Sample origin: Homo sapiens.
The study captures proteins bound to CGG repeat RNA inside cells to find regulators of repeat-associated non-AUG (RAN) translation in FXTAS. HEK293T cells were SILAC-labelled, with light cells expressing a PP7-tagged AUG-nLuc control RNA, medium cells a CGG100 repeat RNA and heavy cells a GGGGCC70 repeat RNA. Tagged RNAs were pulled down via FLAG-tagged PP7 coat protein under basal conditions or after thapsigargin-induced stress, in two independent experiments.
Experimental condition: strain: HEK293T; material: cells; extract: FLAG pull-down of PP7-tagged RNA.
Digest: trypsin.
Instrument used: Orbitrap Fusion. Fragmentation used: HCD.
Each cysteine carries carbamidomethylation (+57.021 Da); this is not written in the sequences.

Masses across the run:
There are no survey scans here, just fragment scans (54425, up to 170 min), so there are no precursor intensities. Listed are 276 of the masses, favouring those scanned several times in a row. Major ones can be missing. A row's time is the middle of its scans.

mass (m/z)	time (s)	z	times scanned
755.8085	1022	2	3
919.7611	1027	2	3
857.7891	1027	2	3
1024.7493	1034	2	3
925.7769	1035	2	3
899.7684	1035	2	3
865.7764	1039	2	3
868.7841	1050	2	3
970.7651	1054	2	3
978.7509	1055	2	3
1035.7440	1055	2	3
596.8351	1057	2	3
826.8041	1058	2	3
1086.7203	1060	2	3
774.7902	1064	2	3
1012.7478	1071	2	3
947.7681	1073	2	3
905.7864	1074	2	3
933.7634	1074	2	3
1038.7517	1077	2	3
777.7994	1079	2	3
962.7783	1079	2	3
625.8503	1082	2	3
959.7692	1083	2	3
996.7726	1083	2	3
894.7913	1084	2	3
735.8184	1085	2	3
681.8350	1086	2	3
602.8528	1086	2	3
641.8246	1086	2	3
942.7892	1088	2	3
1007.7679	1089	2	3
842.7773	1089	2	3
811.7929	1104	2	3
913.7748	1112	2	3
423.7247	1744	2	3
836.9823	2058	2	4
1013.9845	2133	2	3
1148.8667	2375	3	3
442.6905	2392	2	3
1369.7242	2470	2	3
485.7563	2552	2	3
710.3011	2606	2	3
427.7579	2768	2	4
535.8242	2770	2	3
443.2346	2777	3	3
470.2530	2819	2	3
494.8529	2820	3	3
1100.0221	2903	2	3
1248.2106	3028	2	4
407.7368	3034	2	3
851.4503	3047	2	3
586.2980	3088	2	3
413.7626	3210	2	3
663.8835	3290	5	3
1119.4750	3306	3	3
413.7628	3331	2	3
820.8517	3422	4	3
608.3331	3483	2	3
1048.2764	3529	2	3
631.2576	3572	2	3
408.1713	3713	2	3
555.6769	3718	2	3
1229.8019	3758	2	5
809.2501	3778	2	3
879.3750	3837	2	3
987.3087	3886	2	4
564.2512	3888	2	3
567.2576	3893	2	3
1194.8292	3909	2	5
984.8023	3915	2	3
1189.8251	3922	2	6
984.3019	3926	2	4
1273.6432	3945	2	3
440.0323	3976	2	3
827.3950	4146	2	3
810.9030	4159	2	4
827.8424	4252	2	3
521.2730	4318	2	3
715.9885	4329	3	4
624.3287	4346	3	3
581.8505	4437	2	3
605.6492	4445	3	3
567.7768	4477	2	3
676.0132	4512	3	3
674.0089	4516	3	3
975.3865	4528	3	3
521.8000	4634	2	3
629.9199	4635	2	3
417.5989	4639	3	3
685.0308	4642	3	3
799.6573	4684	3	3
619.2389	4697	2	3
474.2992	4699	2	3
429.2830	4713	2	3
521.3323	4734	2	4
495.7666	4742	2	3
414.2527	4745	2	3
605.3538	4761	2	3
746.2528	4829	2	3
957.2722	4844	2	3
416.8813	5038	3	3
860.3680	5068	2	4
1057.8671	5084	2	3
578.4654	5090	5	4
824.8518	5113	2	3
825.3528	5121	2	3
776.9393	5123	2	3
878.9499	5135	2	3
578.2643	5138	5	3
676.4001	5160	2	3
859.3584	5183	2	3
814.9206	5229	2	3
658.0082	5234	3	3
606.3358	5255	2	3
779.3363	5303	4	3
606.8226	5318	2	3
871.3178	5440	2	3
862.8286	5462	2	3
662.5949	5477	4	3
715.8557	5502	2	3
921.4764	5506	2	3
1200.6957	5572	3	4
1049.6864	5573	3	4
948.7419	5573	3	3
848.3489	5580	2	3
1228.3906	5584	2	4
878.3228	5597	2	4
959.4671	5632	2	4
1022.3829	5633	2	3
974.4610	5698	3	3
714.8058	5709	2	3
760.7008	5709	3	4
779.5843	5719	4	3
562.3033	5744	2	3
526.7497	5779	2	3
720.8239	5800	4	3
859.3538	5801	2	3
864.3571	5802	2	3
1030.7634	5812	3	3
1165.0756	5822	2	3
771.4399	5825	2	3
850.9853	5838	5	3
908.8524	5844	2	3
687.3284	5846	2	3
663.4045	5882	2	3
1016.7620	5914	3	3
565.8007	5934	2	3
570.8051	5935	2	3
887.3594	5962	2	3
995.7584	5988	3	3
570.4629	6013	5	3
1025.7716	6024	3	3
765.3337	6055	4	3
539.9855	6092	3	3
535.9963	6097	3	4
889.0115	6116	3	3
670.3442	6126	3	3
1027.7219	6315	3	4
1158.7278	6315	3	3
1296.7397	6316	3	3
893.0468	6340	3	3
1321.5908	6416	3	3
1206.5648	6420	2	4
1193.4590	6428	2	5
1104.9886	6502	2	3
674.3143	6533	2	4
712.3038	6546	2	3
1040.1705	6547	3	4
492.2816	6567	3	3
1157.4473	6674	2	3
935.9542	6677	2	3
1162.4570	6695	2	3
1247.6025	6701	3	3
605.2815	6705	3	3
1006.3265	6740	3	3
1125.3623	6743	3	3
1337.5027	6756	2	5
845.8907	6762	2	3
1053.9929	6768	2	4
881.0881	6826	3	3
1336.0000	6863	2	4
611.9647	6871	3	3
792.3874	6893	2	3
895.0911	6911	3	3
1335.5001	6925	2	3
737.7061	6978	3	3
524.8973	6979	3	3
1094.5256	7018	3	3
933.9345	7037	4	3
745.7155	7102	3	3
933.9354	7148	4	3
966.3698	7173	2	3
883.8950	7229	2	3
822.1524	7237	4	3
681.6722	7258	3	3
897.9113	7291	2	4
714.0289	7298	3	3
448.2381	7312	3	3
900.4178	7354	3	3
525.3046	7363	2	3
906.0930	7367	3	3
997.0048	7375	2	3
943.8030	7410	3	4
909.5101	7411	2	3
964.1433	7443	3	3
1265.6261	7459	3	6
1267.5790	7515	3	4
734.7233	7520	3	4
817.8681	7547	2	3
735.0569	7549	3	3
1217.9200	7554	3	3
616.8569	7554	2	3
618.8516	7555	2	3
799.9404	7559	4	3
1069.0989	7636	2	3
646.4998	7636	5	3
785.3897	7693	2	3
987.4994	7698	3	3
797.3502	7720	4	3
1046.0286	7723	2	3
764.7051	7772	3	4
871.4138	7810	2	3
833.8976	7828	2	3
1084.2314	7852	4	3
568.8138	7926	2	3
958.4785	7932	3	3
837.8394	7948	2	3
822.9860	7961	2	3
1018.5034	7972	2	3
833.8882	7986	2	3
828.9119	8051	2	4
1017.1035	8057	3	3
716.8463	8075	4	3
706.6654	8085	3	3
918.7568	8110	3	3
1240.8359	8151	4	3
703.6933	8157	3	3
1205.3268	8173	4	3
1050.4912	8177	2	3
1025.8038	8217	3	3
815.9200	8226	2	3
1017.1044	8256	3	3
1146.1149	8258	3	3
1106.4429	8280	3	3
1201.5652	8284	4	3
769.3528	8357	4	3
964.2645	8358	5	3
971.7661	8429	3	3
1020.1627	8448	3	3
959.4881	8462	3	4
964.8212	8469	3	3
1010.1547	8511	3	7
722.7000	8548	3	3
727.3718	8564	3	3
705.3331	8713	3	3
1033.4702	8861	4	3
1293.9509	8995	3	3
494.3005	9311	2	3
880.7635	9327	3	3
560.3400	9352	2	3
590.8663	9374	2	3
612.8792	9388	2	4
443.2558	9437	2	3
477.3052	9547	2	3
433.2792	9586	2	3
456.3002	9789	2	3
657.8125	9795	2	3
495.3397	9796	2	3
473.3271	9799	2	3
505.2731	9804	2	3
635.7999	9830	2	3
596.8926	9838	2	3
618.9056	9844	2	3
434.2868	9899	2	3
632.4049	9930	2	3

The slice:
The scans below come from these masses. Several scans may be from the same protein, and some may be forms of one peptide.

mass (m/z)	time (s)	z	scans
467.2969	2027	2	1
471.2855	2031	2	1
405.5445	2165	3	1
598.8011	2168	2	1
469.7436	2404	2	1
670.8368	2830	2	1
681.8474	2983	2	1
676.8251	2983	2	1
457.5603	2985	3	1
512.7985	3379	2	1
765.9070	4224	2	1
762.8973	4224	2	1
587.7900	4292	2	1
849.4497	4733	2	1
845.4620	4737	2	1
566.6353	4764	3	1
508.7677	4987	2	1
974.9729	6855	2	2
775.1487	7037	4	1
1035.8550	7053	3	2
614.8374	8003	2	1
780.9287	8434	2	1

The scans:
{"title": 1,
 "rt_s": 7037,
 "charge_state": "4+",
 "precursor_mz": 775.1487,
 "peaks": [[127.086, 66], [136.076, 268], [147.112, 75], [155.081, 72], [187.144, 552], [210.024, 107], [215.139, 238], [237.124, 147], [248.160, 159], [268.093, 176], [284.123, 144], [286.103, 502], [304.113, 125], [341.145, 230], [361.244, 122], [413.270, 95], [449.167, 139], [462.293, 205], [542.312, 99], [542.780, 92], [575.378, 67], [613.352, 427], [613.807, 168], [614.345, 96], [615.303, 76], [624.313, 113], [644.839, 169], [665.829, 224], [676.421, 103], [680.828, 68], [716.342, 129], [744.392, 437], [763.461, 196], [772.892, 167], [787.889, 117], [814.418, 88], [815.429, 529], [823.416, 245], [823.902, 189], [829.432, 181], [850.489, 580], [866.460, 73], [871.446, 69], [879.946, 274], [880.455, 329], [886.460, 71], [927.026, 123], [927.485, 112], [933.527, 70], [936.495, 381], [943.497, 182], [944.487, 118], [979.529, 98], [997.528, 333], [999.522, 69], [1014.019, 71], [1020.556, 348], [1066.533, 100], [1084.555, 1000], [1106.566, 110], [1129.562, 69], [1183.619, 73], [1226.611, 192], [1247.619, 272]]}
Peak annotations:
  413.27 y3 +YVK(+4)
  542.31 y4 +E
  613.35 y5 +A
  744.39 y6 +M
  815.43 y7 +A
  886.46 y8 +A
  943.50 y9 +G
  1129.56 y11 +GE
  1226.61 y12 +P
  613.81 y12^2+
  999.52 y28^3+
  215.14 b2 +TL
  787.89 b14^2+
  823.42 b15^2+ +A
  879.95 b16^2+ +L
  936.50 b17^2+ +L
  1106.57 b21^2+
  814.42 b15-18^2+
  871.45 b16-17^2+
  927.49 b17-18^2+
  187.14 a2
  284.12 internal-PGE
  341.15 internal-PGEG
  136.08 Y immonium
  880.46 b16^2+ isotope
Suggested sequence: TLTSQDDK(+4)PLNYGHALLPGEGAAMAEYVK(+4)
Est. probability: 0.99

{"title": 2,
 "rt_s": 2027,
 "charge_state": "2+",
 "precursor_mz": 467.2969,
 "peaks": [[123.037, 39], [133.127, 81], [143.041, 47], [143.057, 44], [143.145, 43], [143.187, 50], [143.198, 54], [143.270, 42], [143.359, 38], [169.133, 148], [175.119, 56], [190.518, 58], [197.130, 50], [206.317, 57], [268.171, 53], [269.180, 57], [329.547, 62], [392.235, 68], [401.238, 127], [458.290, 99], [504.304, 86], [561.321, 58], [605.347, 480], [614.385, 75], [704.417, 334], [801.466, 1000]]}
Peak annotations:
  268.17 y2 +SR(+6)
  504.30 y4 +VH
  605.35 y5 +T
  704.42 y6 +V
  801.47 y7 +P
  401.24 y7^2+
  392.24 y7-18^2+
  458.29 prec-18^2+
  169.13 internal-PV-28
  197.13 internal-PV
Suggested sequence: K(+4)PVTVHSR(+6)
Est. probability: 0.99

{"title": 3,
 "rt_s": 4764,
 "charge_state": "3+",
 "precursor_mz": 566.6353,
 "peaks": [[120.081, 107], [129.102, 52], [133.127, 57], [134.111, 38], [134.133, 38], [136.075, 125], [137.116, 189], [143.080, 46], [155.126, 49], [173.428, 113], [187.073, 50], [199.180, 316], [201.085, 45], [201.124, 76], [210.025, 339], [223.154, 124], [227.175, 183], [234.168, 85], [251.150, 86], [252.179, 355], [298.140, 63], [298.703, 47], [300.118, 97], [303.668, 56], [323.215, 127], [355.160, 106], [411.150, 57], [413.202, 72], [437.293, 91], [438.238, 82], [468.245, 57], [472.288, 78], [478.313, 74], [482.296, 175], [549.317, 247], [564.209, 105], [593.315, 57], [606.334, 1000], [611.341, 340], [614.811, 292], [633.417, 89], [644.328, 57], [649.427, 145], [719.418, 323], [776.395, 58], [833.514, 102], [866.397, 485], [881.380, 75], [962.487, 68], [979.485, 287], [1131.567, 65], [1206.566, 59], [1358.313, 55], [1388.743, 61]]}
Peak annotations:
  155.13 y1 +K(+8)
  252.18 y2 +P
  323.22 y3 +A
  549.32 y5 +PE
  606.33 y6 +G
  303.67 y6^2+
  719.42 y7 +I
  438.24 b4
  866.40 b8
  979.49 b9 +L
  137.12 y1-18
  234.17 y2-18
  1131.57 b11-18
  614.81 b12-18^2+
  199.18 internal-LI-28
  201.09 internal-AE
  227.18 internal-LI
  298.14 internal-PEA
  300.12 internal-PSD
  355.16 internal-GPEA
  413.20 internal-PSDL
Suggested sequence: TK(+8)AEEPSDLIGPEAPK(+8)
Est. probability: 0.99

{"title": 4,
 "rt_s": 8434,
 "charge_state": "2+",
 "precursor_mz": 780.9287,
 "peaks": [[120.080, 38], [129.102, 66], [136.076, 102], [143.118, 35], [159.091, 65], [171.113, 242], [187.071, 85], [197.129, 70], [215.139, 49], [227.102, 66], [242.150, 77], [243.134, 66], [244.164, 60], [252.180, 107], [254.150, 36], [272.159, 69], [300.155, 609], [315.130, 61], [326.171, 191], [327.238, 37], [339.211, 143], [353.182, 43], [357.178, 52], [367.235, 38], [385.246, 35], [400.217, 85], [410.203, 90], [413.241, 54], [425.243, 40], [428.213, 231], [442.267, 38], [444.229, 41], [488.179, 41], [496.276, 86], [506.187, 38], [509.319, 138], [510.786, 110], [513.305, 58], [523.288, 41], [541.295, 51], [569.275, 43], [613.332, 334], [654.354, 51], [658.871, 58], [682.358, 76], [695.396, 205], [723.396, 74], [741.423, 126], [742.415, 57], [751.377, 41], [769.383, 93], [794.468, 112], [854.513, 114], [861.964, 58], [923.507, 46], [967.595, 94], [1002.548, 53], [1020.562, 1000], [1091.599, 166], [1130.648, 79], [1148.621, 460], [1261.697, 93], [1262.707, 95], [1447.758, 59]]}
Peak annotations:
  252.18 y2 +PK(+8)
  339.21 y3 +S
  509.32 y5 +GL
  695.40 y6 +W
  794.47 y7 +V
  923.51 y8 +E
  1020.56 y9 +P
  510.79 y9^2+
  1091.60 y10 +A
  1148.62 y11 +G
  1261.70 y12 +L
  1447.76 y14 +GE
  171.11 b2 +IG
  300.16 b3 +E
  413.24 b4 +L
  541.30 b6 +GA
  1002.55 y9-18
  523.29 b6-18
  143.12 a2
  272.16 a3
  385.25 a4
  513.31 a6
  187.07 internal-GE
  215.14 internal-EL-28
  227.10 internal-PE
  242.15 internal-LGA
  243.13 internal-EL
  326.17 internal-PEV
  357.18 internal-GELG
  569.28 internal-PEVWG
  682.36 internal-PEVWGL
  159.09 W immonium
  1262.71 y12 isotope
Suggested sequence: IGELGAPEVWGLSPK(+8)
Est. probability: 0.99

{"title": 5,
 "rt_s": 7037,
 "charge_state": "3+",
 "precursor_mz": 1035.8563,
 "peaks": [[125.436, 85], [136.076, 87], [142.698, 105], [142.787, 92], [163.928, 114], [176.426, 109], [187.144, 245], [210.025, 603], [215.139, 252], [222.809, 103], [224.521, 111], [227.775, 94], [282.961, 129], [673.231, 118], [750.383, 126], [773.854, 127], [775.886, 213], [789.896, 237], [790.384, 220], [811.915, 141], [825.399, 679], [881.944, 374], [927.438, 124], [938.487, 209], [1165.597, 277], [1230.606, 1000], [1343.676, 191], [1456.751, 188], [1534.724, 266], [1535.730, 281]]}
Peak annotations:
  1230.61 y12
  1343.68 y13 +L
  1456.75 y14 +L
  215.14 b2 +TL
  789.90 b14^2+
  825.40 b15^2+ +A
  881.94 b16^2+ +L
  938.49 b17^2+ +L
  187.14 a2
  136.08 Y immonium
Suggested sequence: TLTSQDDK(+8)PLNYGHALLPGEGAAMAEYVK(+8)
Est. probability: 0.60
Competing matches: none of these - 0.40

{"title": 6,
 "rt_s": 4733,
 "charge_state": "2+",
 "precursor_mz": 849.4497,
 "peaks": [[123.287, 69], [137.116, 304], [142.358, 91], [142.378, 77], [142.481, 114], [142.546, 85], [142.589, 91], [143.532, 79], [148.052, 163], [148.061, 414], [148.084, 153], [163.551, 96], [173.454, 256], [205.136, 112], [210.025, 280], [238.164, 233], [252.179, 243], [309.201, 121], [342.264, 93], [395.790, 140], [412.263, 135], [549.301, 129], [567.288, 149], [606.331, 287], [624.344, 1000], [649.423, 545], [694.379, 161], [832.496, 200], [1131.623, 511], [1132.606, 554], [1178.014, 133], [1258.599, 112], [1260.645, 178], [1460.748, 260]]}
Peak annotations:
  252.18 y2 +PK(+8)
  606.33 y6
  832.50 y8 +LI
  1131.62 y11 +PSD
  1260.65 y12 +E
  1460.75 y14 +AE
  238.16 b2 +TK(+8)
  309.20 b3 +A
  567.29 b5 +EE
  137.12 y1-18
Suggested sequence: TK(+8)AEEPSDLIGPEAPK(+8)
Est. probability: 0.90

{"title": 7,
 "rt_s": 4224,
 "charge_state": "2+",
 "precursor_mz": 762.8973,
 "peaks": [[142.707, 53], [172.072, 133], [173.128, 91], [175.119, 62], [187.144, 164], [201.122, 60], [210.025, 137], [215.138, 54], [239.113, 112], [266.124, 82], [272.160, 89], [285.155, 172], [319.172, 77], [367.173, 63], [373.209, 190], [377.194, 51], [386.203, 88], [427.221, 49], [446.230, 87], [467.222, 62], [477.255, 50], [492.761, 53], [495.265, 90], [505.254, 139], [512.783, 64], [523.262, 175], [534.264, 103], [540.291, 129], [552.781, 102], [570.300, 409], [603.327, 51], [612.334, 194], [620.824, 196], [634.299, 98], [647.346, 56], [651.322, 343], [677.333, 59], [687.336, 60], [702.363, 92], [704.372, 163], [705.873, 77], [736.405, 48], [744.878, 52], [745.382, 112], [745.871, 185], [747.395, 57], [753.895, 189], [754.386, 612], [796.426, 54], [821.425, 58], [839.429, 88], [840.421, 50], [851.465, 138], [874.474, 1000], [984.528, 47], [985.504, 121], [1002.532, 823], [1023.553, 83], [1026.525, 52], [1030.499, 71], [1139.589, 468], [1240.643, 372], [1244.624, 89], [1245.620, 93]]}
Peak annotations:
  175.12 y1 +R
  319.17 y3 +GS
  534.26 y5 +SQ
  647.35 y6 +L
  704.37 y7 +G
  874.47 y9 +LG
  1002.53 y10 +Q
  1139.59 y11 +H
  570.30 y11^2+
  1240.64 y12 +T
  620.82 y12^2+
  705.87 y14^2+ +GL
  172.07 b2 +NG
  285.16 b3 +L
  386.20 b4 +T
  523.26 b5 +H
  651.32 b6 +Q
  821.43 b8 +LG
  687.34 y7-17
  984.53 y10-18
  985.50 y10-17
  492.76 y10-18^2+
  505.25 b5-18
  634.30 b6-17
  495.27 a5
  753.90 prec-18^2+
  754.39 prec-17^2+
  173.13 internal-LS-28
  187.14 internal-LT-28
  201.12 internal-LS
  215.14 internal-LT
  239.11 internal-TH
  266.12 internal-HQ
  272.16 internal-GLT
  367.17 internal-THQ
Suggested sequence: NGLTHQLGGLSQGSR
Est. probability: 0.99

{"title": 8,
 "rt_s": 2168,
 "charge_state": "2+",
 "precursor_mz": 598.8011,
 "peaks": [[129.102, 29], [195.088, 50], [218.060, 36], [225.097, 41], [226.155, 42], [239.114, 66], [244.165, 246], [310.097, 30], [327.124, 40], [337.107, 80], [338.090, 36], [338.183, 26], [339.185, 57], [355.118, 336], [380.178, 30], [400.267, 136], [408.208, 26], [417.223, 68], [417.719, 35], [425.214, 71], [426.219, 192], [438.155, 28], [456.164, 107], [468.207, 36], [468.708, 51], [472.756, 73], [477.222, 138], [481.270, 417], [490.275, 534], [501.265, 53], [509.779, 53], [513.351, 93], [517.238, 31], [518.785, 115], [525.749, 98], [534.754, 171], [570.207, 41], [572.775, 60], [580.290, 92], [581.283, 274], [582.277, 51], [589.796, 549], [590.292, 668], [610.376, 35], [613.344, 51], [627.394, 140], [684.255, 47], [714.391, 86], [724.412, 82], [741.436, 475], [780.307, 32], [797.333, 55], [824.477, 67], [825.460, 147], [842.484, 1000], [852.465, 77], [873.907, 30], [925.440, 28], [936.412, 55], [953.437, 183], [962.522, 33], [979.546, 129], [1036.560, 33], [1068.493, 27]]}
Peak annotations:
  244.17 y2 +PK
  400.27 y3 +R
  513.35 y4 +L
  627.39 y5 +N
  741.44 y6 +N
  842.48 y7 +T
  979.55 y8 +H
  490.28 y8^2+
  1036.56 y9 +G
  518.79 y9^2+
  218.06 b2 +CG
  355.12 b3 +H
  456.16 b4 +T
  570.21 b5 +N
  684.26 b6 +N
  797.33 b7 +L
  953.44 b8 +R
  477.22 b8^2+
  525.75 b9^2+ +P
  129.10 y1-18
  226.16 y2-18
  724.41 y6-17
  824.48 y7-18
  825.46 y7-17
  962.52 y8-17
  481.27 y8-18^2+
  509.78 y9-18^2+
  337.11 b3-18
  438.16 b4-18
  780.31 b7-17
  936.41 b8-17
  468.71 b8-17^2+
  517.24 b9-17^2+
  327.12 a3
  925.44 a8
  589.80 prec-18^2+
  590.29 prec-17^2+
  195.09 internal-GH
  239.11 internal-HT
Suggested sequence: CGHTNNLRPK
Est. probability: 0.99

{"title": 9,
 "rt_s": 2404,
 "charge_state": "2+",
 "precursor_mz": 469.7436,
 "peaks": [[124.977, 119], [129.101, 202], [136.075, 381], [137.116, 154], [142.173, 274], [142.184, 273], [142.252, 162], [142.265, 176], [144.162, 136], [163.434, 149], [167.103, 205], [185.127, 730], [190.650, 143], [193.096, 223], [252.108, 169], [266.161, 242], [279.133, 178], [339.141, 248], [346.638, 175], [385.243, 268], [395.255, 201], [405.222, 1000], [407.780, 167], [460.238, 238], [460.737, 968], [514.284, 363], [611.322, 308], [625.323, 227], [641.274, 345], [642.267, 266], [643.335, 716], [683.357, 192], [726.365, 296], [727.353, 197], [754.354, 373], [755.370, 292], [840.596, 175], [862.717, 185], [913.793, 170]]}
Peak annotations:
  185.13 y1 +R(+10)
  385.24 y3 +SL
  514.28 y4 +E
  405.22 y6^2+ +R(+10)E
  641.27 b5
  754.35 b6 +L
  279.13 b2-17
  726.37 a6
  460.74 prec-18^2+
Suggested sequence: ER(+10)EESLR(+10)
Est. probability: 0.99

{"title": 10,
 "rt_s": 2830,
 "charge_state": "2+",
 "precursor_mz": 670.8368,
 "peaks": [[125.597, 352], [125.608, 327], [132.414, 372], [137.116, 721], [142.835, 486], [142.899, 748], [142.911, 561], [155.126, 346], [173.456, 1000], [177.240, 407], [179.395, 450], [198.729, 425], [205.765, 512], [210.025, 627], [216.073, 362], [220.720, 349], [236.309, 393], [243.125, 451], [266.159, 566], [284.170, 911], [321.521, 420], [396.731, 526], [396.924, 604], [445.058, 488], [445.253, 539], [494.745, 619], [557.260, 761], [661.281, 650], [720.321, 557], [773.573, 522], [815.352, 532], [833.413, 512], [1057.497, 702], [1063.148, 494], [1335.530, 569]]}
Peak annotations:
  155.13 y1 +K(+8)
  284.17 y2 +E
  557.26 y5 +SAD
  720.32 y6 +Y
  833.41 y7 +I
  266.16 b2 +K(+8)E
  1057.50 b9
  137.12 y1-18
Suggested sequence: K(+8)ENQIYSADEK(+8)
Est. probability: 0.99

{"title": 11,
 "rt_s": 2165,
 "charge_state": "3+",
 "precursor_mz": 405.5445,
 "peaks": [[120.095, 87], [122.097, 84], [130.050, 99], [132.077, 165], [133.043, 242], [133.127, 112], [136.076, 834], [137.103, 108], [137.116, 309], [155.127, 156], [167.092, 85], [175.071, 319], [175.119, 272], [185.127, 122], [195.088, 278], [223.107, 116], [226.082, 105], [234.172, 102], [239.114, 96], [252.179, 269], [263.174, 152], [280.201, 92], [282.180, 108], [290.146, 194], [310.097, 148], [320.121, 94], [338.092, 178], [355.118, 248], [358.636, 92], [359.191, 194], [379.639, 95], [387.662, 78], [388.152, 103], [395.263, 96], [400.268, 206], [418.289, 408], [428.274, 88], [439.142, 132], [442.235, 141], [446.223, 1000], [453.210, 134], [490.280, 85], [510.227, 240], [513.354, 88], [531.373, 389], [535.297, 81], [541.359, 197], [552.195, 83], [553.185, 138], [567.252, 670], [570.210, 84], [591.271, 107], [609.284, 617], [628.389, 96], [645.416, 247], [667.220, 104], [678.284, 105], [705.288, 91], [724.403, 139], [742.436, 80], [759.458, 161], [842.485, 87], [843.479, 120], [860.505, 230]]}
Relative to scan 8, this peptide measures about 18.02 Da heavier. The peaks in common include scan 8's b3 and b5. Shifted by that mass: scan 8's y3 to 418.29, y4 to 531.37, y5 to 645.42, y6 to 759.46, y7 to 860.51.
Peak annotations:
  155.13 y1 +K(+8)
  252.18 y2 +P
  418.29 y3 +R(+10)
  531.37 y4 +L
  645.42 y5 +N
  759.46 y6 +N
  860.51 y7 +T
  355.12 b3 +CGH
  570.21 b5 +TN
  137.12 y1-18
  234.17 y2-18
  628.39 y5-17
  742.44 y6-17
  843.48 y7-17
  490.28 y8-18^2+
  552.20 b5-18
  553.19 b5-17
  667.22 b6-17
  133.04 a1
Suggested sequence: CGHTNNLR(+10)PK(+8)
Est. probability: 0.99

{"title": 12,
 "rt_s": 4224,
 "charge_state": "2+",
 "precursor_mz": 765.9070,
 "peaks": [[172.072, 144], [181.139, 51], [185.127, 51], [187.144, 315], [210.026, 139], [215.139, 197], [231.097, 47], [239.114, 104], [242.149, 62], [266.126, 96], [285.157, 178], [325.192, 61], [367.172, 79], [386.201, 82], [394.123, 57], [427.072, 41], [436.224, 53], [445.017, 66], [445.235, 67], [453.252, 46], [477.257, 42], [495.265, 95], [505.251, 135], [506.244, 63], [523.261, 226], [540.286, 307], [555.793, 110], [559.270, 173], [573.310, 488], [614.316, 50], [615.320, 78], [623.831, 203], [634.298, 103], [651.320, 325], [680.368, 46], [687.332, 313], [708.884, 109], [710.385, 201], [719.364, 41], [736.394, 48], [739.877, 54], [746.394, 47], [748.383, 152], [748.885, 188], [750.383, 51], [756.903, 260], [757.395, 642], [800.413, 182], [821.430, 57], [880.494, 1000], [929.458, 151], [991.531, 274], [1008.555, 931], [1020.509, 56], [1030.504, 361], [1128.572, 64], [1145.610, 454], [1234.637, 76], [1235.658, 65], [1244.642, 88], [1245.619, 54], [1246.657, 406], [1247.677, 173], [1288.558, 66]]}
Against scan 7, the neutral mass is about 6.02 Da heavier. Recurring here: scan 7's b2, b3, b4, b5, b6 and b8. Moved by the same mass: scan 7's y1 to 181.14, y3 to 325.19, y5 to 540.29, y7 to 710.39, y9 to 880.49.
Peak annotations:
  181.14 y1 +R(+6)
  325.19 y3 +GS
  453.25 y4 +Q
  540.29 y5 +S
  710.39 y7 +GL
  880.49 y9 +LG
  1008.56 y10 +Q
  1145.61 y11 +H
  573.31 y11^2+
  1246.66 y12 +T
  623.83 y12^2+
  680.37 y13^2+ +L
  708.88 y14^2+ +G
  172.07 b2 +NG
  285.16 b3 +L
  386.20 b4 +T
  523.26 b5 +H
  651.32 b6 +Q
  821.43 b8 +LG
  991.53 b10 +GL
  436.22 y4-17
  750.38 y8-17
  1128.57 y11-17
  615.32 y12-17^2+
  505.25 b5-18
  506.24 b5-17
  634.30 b6-17
  746.39 b7-18
  1245.62 b13-18
  495.27 a5
  756.90 prec-18^2+
  757.40 prec-17^2+
  187.14 internal-LT-28
  215.14 internal-LT
  239.11 internal-TH
  242.15 internal-QL
  266.13 internal-HQ
  367.17 internal-THQ
Suggested sequence: NGLTHQLGGLSQGSR(+6)
Est. probability: 0.99

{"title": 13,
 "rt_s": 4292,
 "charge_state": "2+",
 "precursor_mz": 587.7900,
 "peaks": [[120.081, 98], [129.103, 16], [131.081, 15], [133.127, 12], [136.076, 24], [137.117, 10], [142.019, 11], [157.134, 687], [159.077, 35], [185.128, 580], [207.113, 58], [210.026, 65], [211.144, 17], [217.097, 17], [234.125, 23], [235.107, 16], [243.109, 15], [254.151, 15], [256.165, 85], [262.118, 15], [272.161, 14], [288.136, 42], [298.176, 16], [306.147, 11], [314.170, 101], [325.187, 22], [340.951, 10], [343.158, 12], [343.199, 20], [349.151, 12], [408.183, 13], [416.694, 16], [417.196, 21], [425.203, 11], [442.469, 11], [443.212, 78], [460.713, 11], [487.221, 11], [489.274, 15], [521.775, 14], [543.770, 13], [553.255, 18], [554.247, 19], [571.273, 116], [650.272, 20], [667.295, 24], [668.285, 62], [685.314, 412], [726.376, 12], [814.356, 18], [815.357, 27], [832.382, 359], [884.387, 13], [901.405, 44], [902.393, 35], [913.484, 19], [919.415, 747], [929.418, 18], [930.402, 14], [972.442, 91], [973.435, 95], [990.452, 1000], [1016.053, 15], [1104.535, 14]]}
Peak annotations:
  314.17 y2 +ER(+10)
  443.21 y3 +E
  571.27 y4 +Q
  685.31 y5 +N
  343.16 y5^2+
  832.38 y6 +F
  416.69 y6^2+
  919.42 y7 +S
  185.13 b2 +AL
  256.17 b3 +A
  343.20 b4 +S
  990.45 b9
  425.20 y3-18
  553.26 y4-18
  554.25 y4-17
  668.29 y5-17
  815.36 y6-17
  408.18 y6-17^2+
  901.41 y7-18
  902.39 y7-17
  325.19 b4-18
  972.44 b9-18
  157.13 a2
  131.08 internal-AS-28
  159.08 internal-AS
  207.11 internal-SF-28
  217.10 internal-SF-18
  234.13 internal-FN-28
  235.11 internal-SF
  243.11 internal-NQ
  254.15 internal-LAS-18
  262.12 internal-FN
  272.16 internal-LAS
  288.14 internal-ASF-18
  306.15 internal-ASF
  349.15 internal-SFN
  120.08 F immonium
Suggested sequence: ALASFNQEER(+10)
Est. probability: 0.99

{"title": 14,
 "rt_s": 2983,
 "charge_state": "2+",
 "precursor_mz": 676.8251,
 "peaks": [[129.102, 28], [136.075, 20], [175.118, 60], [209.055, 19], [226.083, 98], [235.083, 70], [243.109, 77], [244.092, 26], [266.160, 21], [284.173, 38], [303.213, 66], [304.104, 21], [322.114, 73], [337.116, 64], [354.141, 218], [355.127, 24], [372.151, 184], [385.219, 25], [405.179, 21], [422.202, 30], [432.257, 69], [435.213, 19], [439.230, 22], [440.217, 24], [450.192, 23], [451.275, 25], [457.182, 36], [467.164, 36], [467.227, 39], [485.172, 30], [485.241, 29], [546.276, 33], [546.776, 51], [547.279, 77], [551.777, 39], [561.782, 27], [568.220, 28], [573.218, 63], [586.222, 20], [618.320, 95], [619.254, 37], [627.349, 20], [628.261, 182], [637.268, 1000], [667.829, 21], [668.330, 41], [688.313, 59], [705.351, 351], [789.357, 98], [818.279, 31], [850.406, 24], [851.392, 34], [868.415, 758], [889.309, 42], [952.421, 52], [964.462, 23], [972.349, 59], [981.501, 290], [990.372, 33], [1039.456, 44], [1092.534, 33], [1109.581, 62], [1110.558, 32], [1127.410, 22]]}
Peak annotations:
  175.12 y1 +R
  303.21 y2 +K
  432.26 y3 +E
  547.28 y4 +D
  618.32 y5 +A
  705.35 y6 +S
  868.42 y7 +Y
  981.50 y8 +I
  244.09 b2 +EN
  372.15 b3 +Q
  850.41 y7-18
  851.39 y7-17
  964.46 y8-17
  1092.53 y9-17
  546.28 y9-18^2+
  546.78 y9-17^2+
  226.08 b2-18
  354.14 b3-18
  355.13 b3-17
  467.23 b4-18
  243.11 internal-NQ
  136.08 Y immonium
Suggested sequence: ENQIYSADEKR
Est. probability: 0.99

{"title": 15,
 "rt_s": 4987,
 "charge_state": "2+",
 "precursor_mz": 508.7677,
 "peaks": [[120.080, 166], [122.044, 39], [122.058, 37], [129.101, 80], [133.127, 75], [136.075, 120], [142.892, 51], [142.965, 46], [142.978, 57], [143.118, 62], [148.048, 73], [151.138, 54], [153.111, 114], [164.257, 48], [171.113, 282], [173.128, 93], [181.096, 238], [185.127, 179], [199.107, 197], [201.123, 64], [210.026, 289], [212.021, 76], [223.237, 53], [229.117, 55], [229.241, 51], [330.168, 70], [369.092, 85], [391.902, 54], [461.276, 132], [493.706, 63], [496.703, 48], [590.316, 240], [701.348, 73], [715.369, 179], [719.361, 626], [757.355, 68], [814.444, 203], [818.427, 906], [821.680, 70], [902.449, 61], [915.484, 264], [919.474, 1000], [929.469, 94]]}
Peak annotations:
  185.13 y1 +R(+10)
  461.28 y3 +LY
  590.32 y4 +E
  719.36 y5 +E
  818.43 y6 +V
  919.47 y7 +T
  199.11 b2 +PT
  701.35 y5-18
  902.45 y7-17
  181.10 b2-18
  171.11 a2
  173.13 internal-TV-28
  201.12 internal-TV
  229.12 internal-VE
  330.17 internal-TVE
  136.08 Y immonium
Suggested sequence: PTVEELYR(+10)
Est. probability: 0.99

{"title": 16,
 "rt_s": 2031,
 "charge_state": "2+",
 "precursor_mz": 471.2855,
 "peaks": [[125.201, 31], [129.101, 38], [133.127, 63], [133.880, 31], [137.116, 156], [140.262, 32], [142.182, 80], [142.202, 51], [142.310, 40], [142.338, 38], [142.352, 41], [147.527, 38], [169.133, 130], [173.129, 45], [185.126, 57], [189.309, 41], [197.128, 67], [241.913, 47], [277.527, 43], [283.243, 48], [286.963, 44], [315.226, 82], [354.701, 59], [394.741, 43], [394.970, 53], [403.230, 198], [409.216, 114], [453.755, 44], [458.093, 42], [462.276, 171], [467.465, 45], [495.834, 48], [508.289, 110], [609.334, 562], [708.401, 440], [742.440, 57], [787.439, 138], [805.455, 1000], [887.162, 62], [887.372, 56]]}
Peak annotations:
  185.13 y1 +R(+10)
  409.22 y3 +HS
  508.29 y4 +V
  609.33 y5 +T
  708.40 y6 +V
  354.70 y6^2+
  805.46 y7 +P
  403.23 y7^2+
  787.44 y7-18
  315.23 b3-18
  462.28 prec-18^2+
  169.13 internal-PV-28
  197.13 internal-PV
Suggested sequence: K(+8)PVTVHSR(+10)
Est. probability: 0.99

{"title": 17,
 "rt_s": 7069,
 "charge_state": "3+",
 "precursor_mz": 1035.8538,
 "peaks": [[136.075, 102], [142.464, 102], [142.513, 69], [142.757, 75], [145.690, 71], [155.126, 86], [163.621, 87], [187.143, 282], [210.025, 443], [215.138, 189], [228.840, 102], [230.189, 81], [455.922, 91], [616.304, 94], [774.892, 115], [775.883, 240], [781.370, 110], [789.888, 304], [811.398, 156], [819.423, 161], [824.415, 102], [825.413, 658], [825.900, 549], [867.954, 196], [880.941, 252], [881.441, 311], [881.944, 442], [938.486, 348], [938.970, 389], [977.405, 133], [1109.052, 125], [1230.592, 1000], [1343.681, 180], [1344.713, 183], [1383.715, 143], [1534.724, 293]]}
Peak annotations:
  155.13 y1 +K(+8)
  819.42 y7
  1230.59 y12
  1343.68 y13 +L
  215.14 b2 +TL
  789.89 b14^2+
  825.41 b15^2+ +A
  881.94 b16^2+ +L
  938.49 b17^2+ +L
  824.42 y16-17^2+
  781.37 b14-17^2+
  187.14 a2
  136.08 Y immonium
Suggested sequence: TLTSQDDK(+8)PLNYGHALLPGEGAAMAEYVK(+8)
Est. probability: 0.90

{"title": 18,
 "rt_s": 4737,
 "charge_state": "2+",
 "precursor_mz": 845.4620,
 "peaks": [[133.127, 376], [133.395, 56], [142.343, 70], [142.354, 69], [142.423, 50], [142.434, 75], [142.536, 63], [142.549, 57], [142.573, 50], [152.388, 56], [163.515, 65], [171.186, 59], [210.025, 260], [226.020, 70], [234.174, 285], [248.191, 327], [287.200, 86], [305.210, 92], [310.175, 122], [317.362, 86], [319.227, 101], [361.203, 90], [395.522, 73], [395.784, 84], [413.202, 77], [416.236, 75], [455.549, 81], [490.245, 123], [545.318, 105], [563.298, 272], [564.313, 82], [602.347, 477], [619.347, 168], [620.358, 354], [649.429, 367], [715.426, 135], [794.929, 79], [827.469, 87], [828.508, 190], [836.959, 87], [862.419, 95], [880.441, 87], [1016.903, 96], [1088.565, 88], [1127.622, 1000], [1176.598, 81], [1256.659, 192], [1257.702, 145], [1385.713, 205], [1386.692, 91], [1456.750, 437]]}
Peak annotations:
  248.19 y2 +PK(+4)
  319.23 y3 +A
  545.32 y5 +PE
  602.35 y6 +G
  715.43 y7 +I
  828.51 y8 +L
  1127.62 y11 +PSD
  564.31 y11^2+
  1256.66 y12 +E
  1385.71 y13 +E
  1456.75 y14 +A
  794.93 y15^2+ +K(+4)
  234.17 b2 +TK(+4)
  305.21 b3 +A
  563.30 b5 +EE
  862.42 b8 +PSD
  1088.57 b10 +LI
  133.13 y1-18
  287.20 b3-18
  836.96 prec-17^2+
  413.20 internal-PSDL
Suggested sequence: TK(+4)AEEPSDLIGPEAPK(+4)
Est. probability: 0.99

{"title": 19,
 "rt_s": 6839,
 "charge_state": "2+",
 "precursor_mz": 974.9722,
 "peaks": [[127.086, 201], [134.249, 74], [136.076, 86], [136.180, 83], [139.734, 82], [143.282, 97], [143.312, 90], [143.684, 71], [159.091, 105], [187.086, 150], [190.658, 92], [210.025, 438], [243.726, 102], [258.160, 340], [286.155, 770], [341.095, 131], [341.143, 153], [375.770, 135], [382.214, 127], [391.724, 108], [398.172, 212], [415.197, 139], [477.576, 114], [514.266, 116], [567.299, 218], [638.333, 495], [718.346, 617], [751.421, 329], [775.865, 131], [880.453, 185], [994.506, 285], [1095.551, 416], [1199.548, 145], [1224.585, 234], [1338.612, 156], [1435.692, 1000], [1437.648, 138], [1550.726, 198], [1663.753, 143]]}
Peak annotations:
  382.21 y3 +NSR(+6)
  567.30 y5 +NA
  638.33 y6 +A
  751.42 y7 +I
  880.45 y8 +E
  994.51 y9 +N
  1095.55 y10 +T
  1224.59 y11 +E
  1338.61 y12 +N
  1435.69 y13 +P
  718.35 y13^2+
  1550.73 y14 +D
  775.87 y14^2+
  286.16 b2 +VW
  514.27 b4 +LD
  1663.75 b15-18
  258.16 a2
  415.20 internal-WLD
  159.09 W immonium
Suggested sequence: VWLDPNETNEIANANSR(+6)
Est. probability: 0.99

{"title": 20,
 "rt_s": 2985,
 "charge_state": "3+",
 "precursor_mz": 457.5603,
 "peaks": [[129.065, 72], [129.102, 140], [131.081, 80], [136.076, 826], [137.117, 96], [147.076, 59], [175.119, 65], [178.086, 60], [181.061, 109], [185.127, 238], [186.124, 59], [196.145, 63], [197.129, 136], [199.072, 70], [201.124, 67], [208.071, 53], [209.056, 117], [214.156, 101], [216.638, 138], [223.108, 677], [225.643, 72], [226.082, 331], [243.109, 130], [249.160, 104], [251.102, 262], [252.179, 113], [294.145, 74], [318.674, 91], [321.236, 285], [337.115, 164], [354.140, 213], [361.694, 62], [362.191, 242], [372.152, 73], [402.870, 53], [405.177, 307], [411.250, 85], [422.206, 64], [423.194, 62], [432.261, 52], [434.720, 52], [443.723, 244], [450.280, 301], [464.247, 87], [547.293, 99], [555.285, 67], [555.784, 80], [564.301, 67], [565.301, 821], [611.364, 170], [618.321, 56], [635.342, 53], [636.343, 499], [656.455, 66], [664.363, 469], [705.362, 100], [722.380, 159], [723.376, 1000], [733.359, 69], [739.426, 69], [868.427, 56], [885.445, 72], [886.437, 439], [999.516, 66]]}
Relative to scan 14, the neutral mass is about 18.02 Da heavier. Shared peaks include scan 14's b3. Shifted by that mass: scan 14's y2 to 321.24, y3 to 450.28, y4 to 565.30, y5 to 636.34, y6 to 723.38.
Peak annotations:
  185.13 y1 +R(+10)
  321.24 y2 +K(+8)
  450.28 y3 +E
  225.64 y3^2+
  565.30 y4 +D
  636.34 y5 +A
  318.67 y5^2+
  723.38 y6 +S
  362.19 y6^2+
  886.44 y7 +Y
  443.72 y7^2+
  999.52 y8 +I
  372.15 b3 +ENQ
  216.64 y3-18^2+
  547.29 y4-18
  705.36 y6-18
  868.43 y7-18
  434.72 y7-18^2+
  555.29 y9-18^2+
  555.78 y9-17^2+
  226.08 b2-18
  354.14 b3-18
  223.11 internal-YS-28
  243.11 internal-NQ
  251.10 internal-YS
  136.08 Y immonium
Suggested sequence: ENQIYSADEK(+8)R(+10)
Est. probability: 0.99

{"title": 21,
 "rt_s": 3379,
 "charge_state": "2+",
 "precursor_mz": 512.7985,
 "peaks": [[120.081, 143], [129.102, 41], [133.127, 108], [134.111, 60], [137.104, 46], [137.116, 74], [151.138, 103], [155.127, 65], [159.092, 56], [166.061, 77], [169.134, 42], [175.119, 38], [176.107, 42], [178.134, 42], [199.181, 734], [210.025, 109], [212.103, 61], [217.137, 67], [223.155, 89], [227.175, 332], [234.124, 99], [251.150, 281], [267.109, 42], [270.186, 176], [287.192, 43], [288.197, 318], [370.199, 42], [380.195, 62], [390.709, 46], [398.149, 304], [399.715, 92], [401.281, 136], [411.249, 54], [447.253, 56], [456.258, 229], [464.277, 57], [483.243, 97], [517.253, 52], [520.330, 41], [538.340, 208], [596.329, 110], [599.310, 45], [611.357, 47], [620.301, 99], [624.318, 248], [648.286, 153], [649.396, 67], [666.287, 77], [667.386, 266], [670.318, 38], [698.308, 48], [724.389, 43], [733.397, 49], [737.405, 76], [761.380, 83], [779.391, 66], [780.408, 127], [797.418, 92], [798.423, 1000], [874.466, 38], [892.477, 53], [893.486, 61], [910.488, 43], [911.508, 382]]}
Peak annotations:
  151.14 y1 +K(+4)
  288.20 y2 +H
  401.28 y3 +I
  538.34 y4 +H
  667.39 y5 +E
  798.42 y6 +M
  399.72 y6^2+
  911.51 y7 +L
  456.26 y7^2+
  227.18 b2 +IL
  624.32 b5 +MEH
  737.41 b6 +I
  874.47 b7 +H
  133.13 y1-18
  134.11 y1-17
  270.19 y2-18
  520.33 y4-18
  780.41 y6-18
  390.71 y6-18^2+
  447.25 y7-18^2+
  199.18 a2
  223.16 internal-HI-28
  251.15 internal-HI
  267.11 internal-EH
  380.20 internal-EHI
  398.15 internal-MEH
  517.25 internal-EHIH
Suggested sequence: ILMEHIHK(+4)
Est. probability: 0.99

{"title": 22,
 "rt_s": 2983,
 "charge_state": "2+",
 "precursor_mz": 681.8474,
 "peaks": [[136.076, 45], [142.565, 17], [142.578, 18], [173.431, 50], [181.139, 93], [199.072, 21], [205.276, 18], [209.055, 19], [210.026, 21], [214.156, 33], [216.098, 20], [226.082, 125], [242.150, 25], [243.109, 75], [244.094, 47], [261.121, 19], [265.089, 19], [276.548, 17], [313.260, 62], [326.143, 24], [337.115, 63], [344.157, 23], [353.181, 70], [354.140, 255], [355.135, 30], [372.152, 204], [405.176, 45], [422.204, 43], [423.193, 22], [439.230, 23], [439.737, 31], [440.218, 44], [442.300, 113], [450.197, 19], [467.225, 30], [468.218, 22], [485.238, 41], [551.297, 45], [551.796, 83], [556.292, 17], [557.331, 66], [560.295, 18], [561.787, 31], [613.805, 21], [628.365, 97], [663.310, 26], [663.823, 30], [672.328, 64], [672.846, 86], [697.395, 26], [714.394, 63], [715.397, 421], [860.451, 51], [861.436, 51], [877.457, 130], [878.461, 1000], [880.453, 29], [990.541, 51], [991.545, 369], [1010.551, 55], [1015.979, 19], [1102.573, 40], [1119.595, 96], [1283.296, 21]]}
Relative to scan 14, this peptide measures about 10.04 Da heavier. Recurring here: that scan's b2 and b3. Shifted by that mass: that scan's y2 to 313.26, y3 to 442.30, y4 to 557.33, y5 to 628.37, y6 to 715.40.
Peak annotations:
  181.14 y1 +R(+6)
  313.26 y2 +K(+4)
  442.30 y3 +E
  557.33 y4 +D
  628.37 y5 +A
  715.40 y6 +S
  878.46 y7 +Y
  439.74 y7^2+
  991.55 y8 +I
  1119.60 y9 +Q
  244.09 b2 +EN
  372.15 b3 +Q
  485.24 b4 +I
  697.40 y6-18
  860.45 y7-18
  861.44 y7-17
  1102.57 y9-17
  551.30 y9-18^2+
  551.80 y9-17^2+
  226.08 b2-18
  354.14 b3-18
  467.23 b4-18
  216.10 a2
  344.16 a3
  672.85 prec-18^2+
  214.16 internal-QI-28
  242.15 internal-QI
  243.11 internal-NQ
  136.08 Y immonium
Suggested sequence: ENQIYSADEK(+4)R(+6)
Est. probability: 0.99

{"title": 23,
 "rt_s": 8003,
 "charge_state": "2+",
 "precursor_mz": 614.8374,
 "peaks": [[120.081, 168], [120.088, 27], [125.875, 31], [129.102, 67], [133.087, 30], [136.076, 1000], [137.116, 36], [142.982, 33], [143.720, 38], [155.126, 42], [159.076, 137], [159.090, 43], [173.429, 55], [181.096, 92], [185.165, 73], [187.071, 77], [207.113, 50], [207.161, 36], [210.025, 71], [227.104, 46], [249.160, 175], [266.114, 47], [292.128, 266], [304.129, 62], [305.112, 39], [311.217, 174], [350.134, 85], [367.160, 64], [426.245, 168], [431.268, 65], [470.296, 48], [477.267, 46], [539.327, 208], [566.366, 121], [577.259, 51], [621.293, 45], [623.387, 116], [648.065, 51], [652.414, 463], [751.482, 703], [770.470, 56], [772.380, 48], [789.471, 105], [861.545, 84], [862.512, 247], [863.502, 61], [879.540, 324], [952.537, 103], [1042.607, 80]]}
Peak annotations:
  155.13 y1 +K(+8)
  311.22 y3 +GV
  426.25 y4 +D
  539.33 y5 +L
  652.41 y6 +I
  751.48 y7 +V
  879.54 y8 +Q
  1042.61 y9 +Y
  187.07 b2 +DA
  350.13 b3 +Y
  577.26 b5 +QV
  137.12 y1-18
  862.51 y8-17
  431.27 y8-18^2+
  159.08 a2
  292.13 internal-YQ
  136.08 Y immonium
Suggested sequence: DAYQVILDGVK(+8)
Est. probability: 0.99

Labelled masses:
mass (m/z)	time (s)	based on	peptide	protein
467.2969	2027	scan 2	K(+4)PVTVHSR(+6)	RPL19
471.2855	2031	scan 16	K(+8)PVTVHSR(+10)	RPL19
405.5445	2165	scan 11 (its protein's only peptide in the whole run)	CGHTNNLR(+10)PK(+8)	UBA52 (rests on one peptide)
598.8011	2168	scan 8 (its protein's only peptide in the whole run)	CGHTNNLRPK	UBA52 (rests on one peptide)
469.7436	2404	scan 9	ER(+10)EESLR(+10)	NKAP (or a close relative)
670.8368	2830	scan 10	K(+8)ENQIYSADEK(+8)	NKAP (or a close relative)
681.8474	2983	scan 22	ENQIYSADEK(+4)R(+6)	NKAP (or a close relative)
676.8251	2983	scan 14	ENQIYSADEKR	NKAP (or a close relative)
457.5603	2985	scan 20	ENQIYSADEK(+8)R(+10)	NKAP (or a close relative)
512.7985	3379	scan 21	ILMEHIHK(+4)	RPL19
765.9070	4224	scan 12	NGLTHQLGGLSQGSR(+6)	NKAP
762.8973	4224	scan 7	NGLTHQLGGLSQGSR	NKAP
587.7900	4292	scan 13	ALASFNQEER(+10)	NKAP (or a close relative)
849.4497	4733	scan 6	TK(+8)AEEPSDLIGPEAPK(+8)	NKAP
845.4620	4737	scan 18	TK(+4)AEEPSDLIGPEAPK(+4)	NKAP
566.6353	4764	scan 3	TK(+8)AEEPSDLIGPEAPK(+8)	NKAP
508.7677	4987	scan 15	PTVEELYR(+10)	API5
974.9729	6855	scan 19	VWLDPNETNEIANANSR(+6)	RPL19
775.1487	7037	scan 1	TLTSQDDK(+4)PLNYGHALLPGEGAAMAEYVK(+4)	NKAP
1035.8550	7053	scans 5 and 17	TLTSQDDK(+8)PLNYGHALLPGEGAAMAEYVK(+8)	NKAP
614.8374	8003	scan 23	DAYQVILDGVK(+8)	API5
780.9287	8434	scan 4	IGELGAPEVWGLSPK(+8)	NKAP

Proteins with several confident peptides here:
- Scans 1, 3, 4, 6, 7, 9, 10, 12, 13, 14, 17, 18, 20 and 22: 8 peptides of NF-kappa-B-activating protein (NKAP, Q8N5F7). These scans cover residues 54-68, 121-127, 137-151, 282-326 and 369-390 of its 415 residues. 4 of the peptides could also come from a close relative. Scan 5 may belong here too.
- Scans 2, 16, 19 and 21: 3 peptides of Large ribosomal subunit protein eL19 (RPL19, P84098). These scans cover residues 22-38, 53-60 and 137-144 of its 196 residues.
- Scans 15 and 23: 2 peptides of Apoptosis inhibitor 5 (API5, Q9BZZ5). These scans cover residues 2-9 and 26-36 of its 524 residues.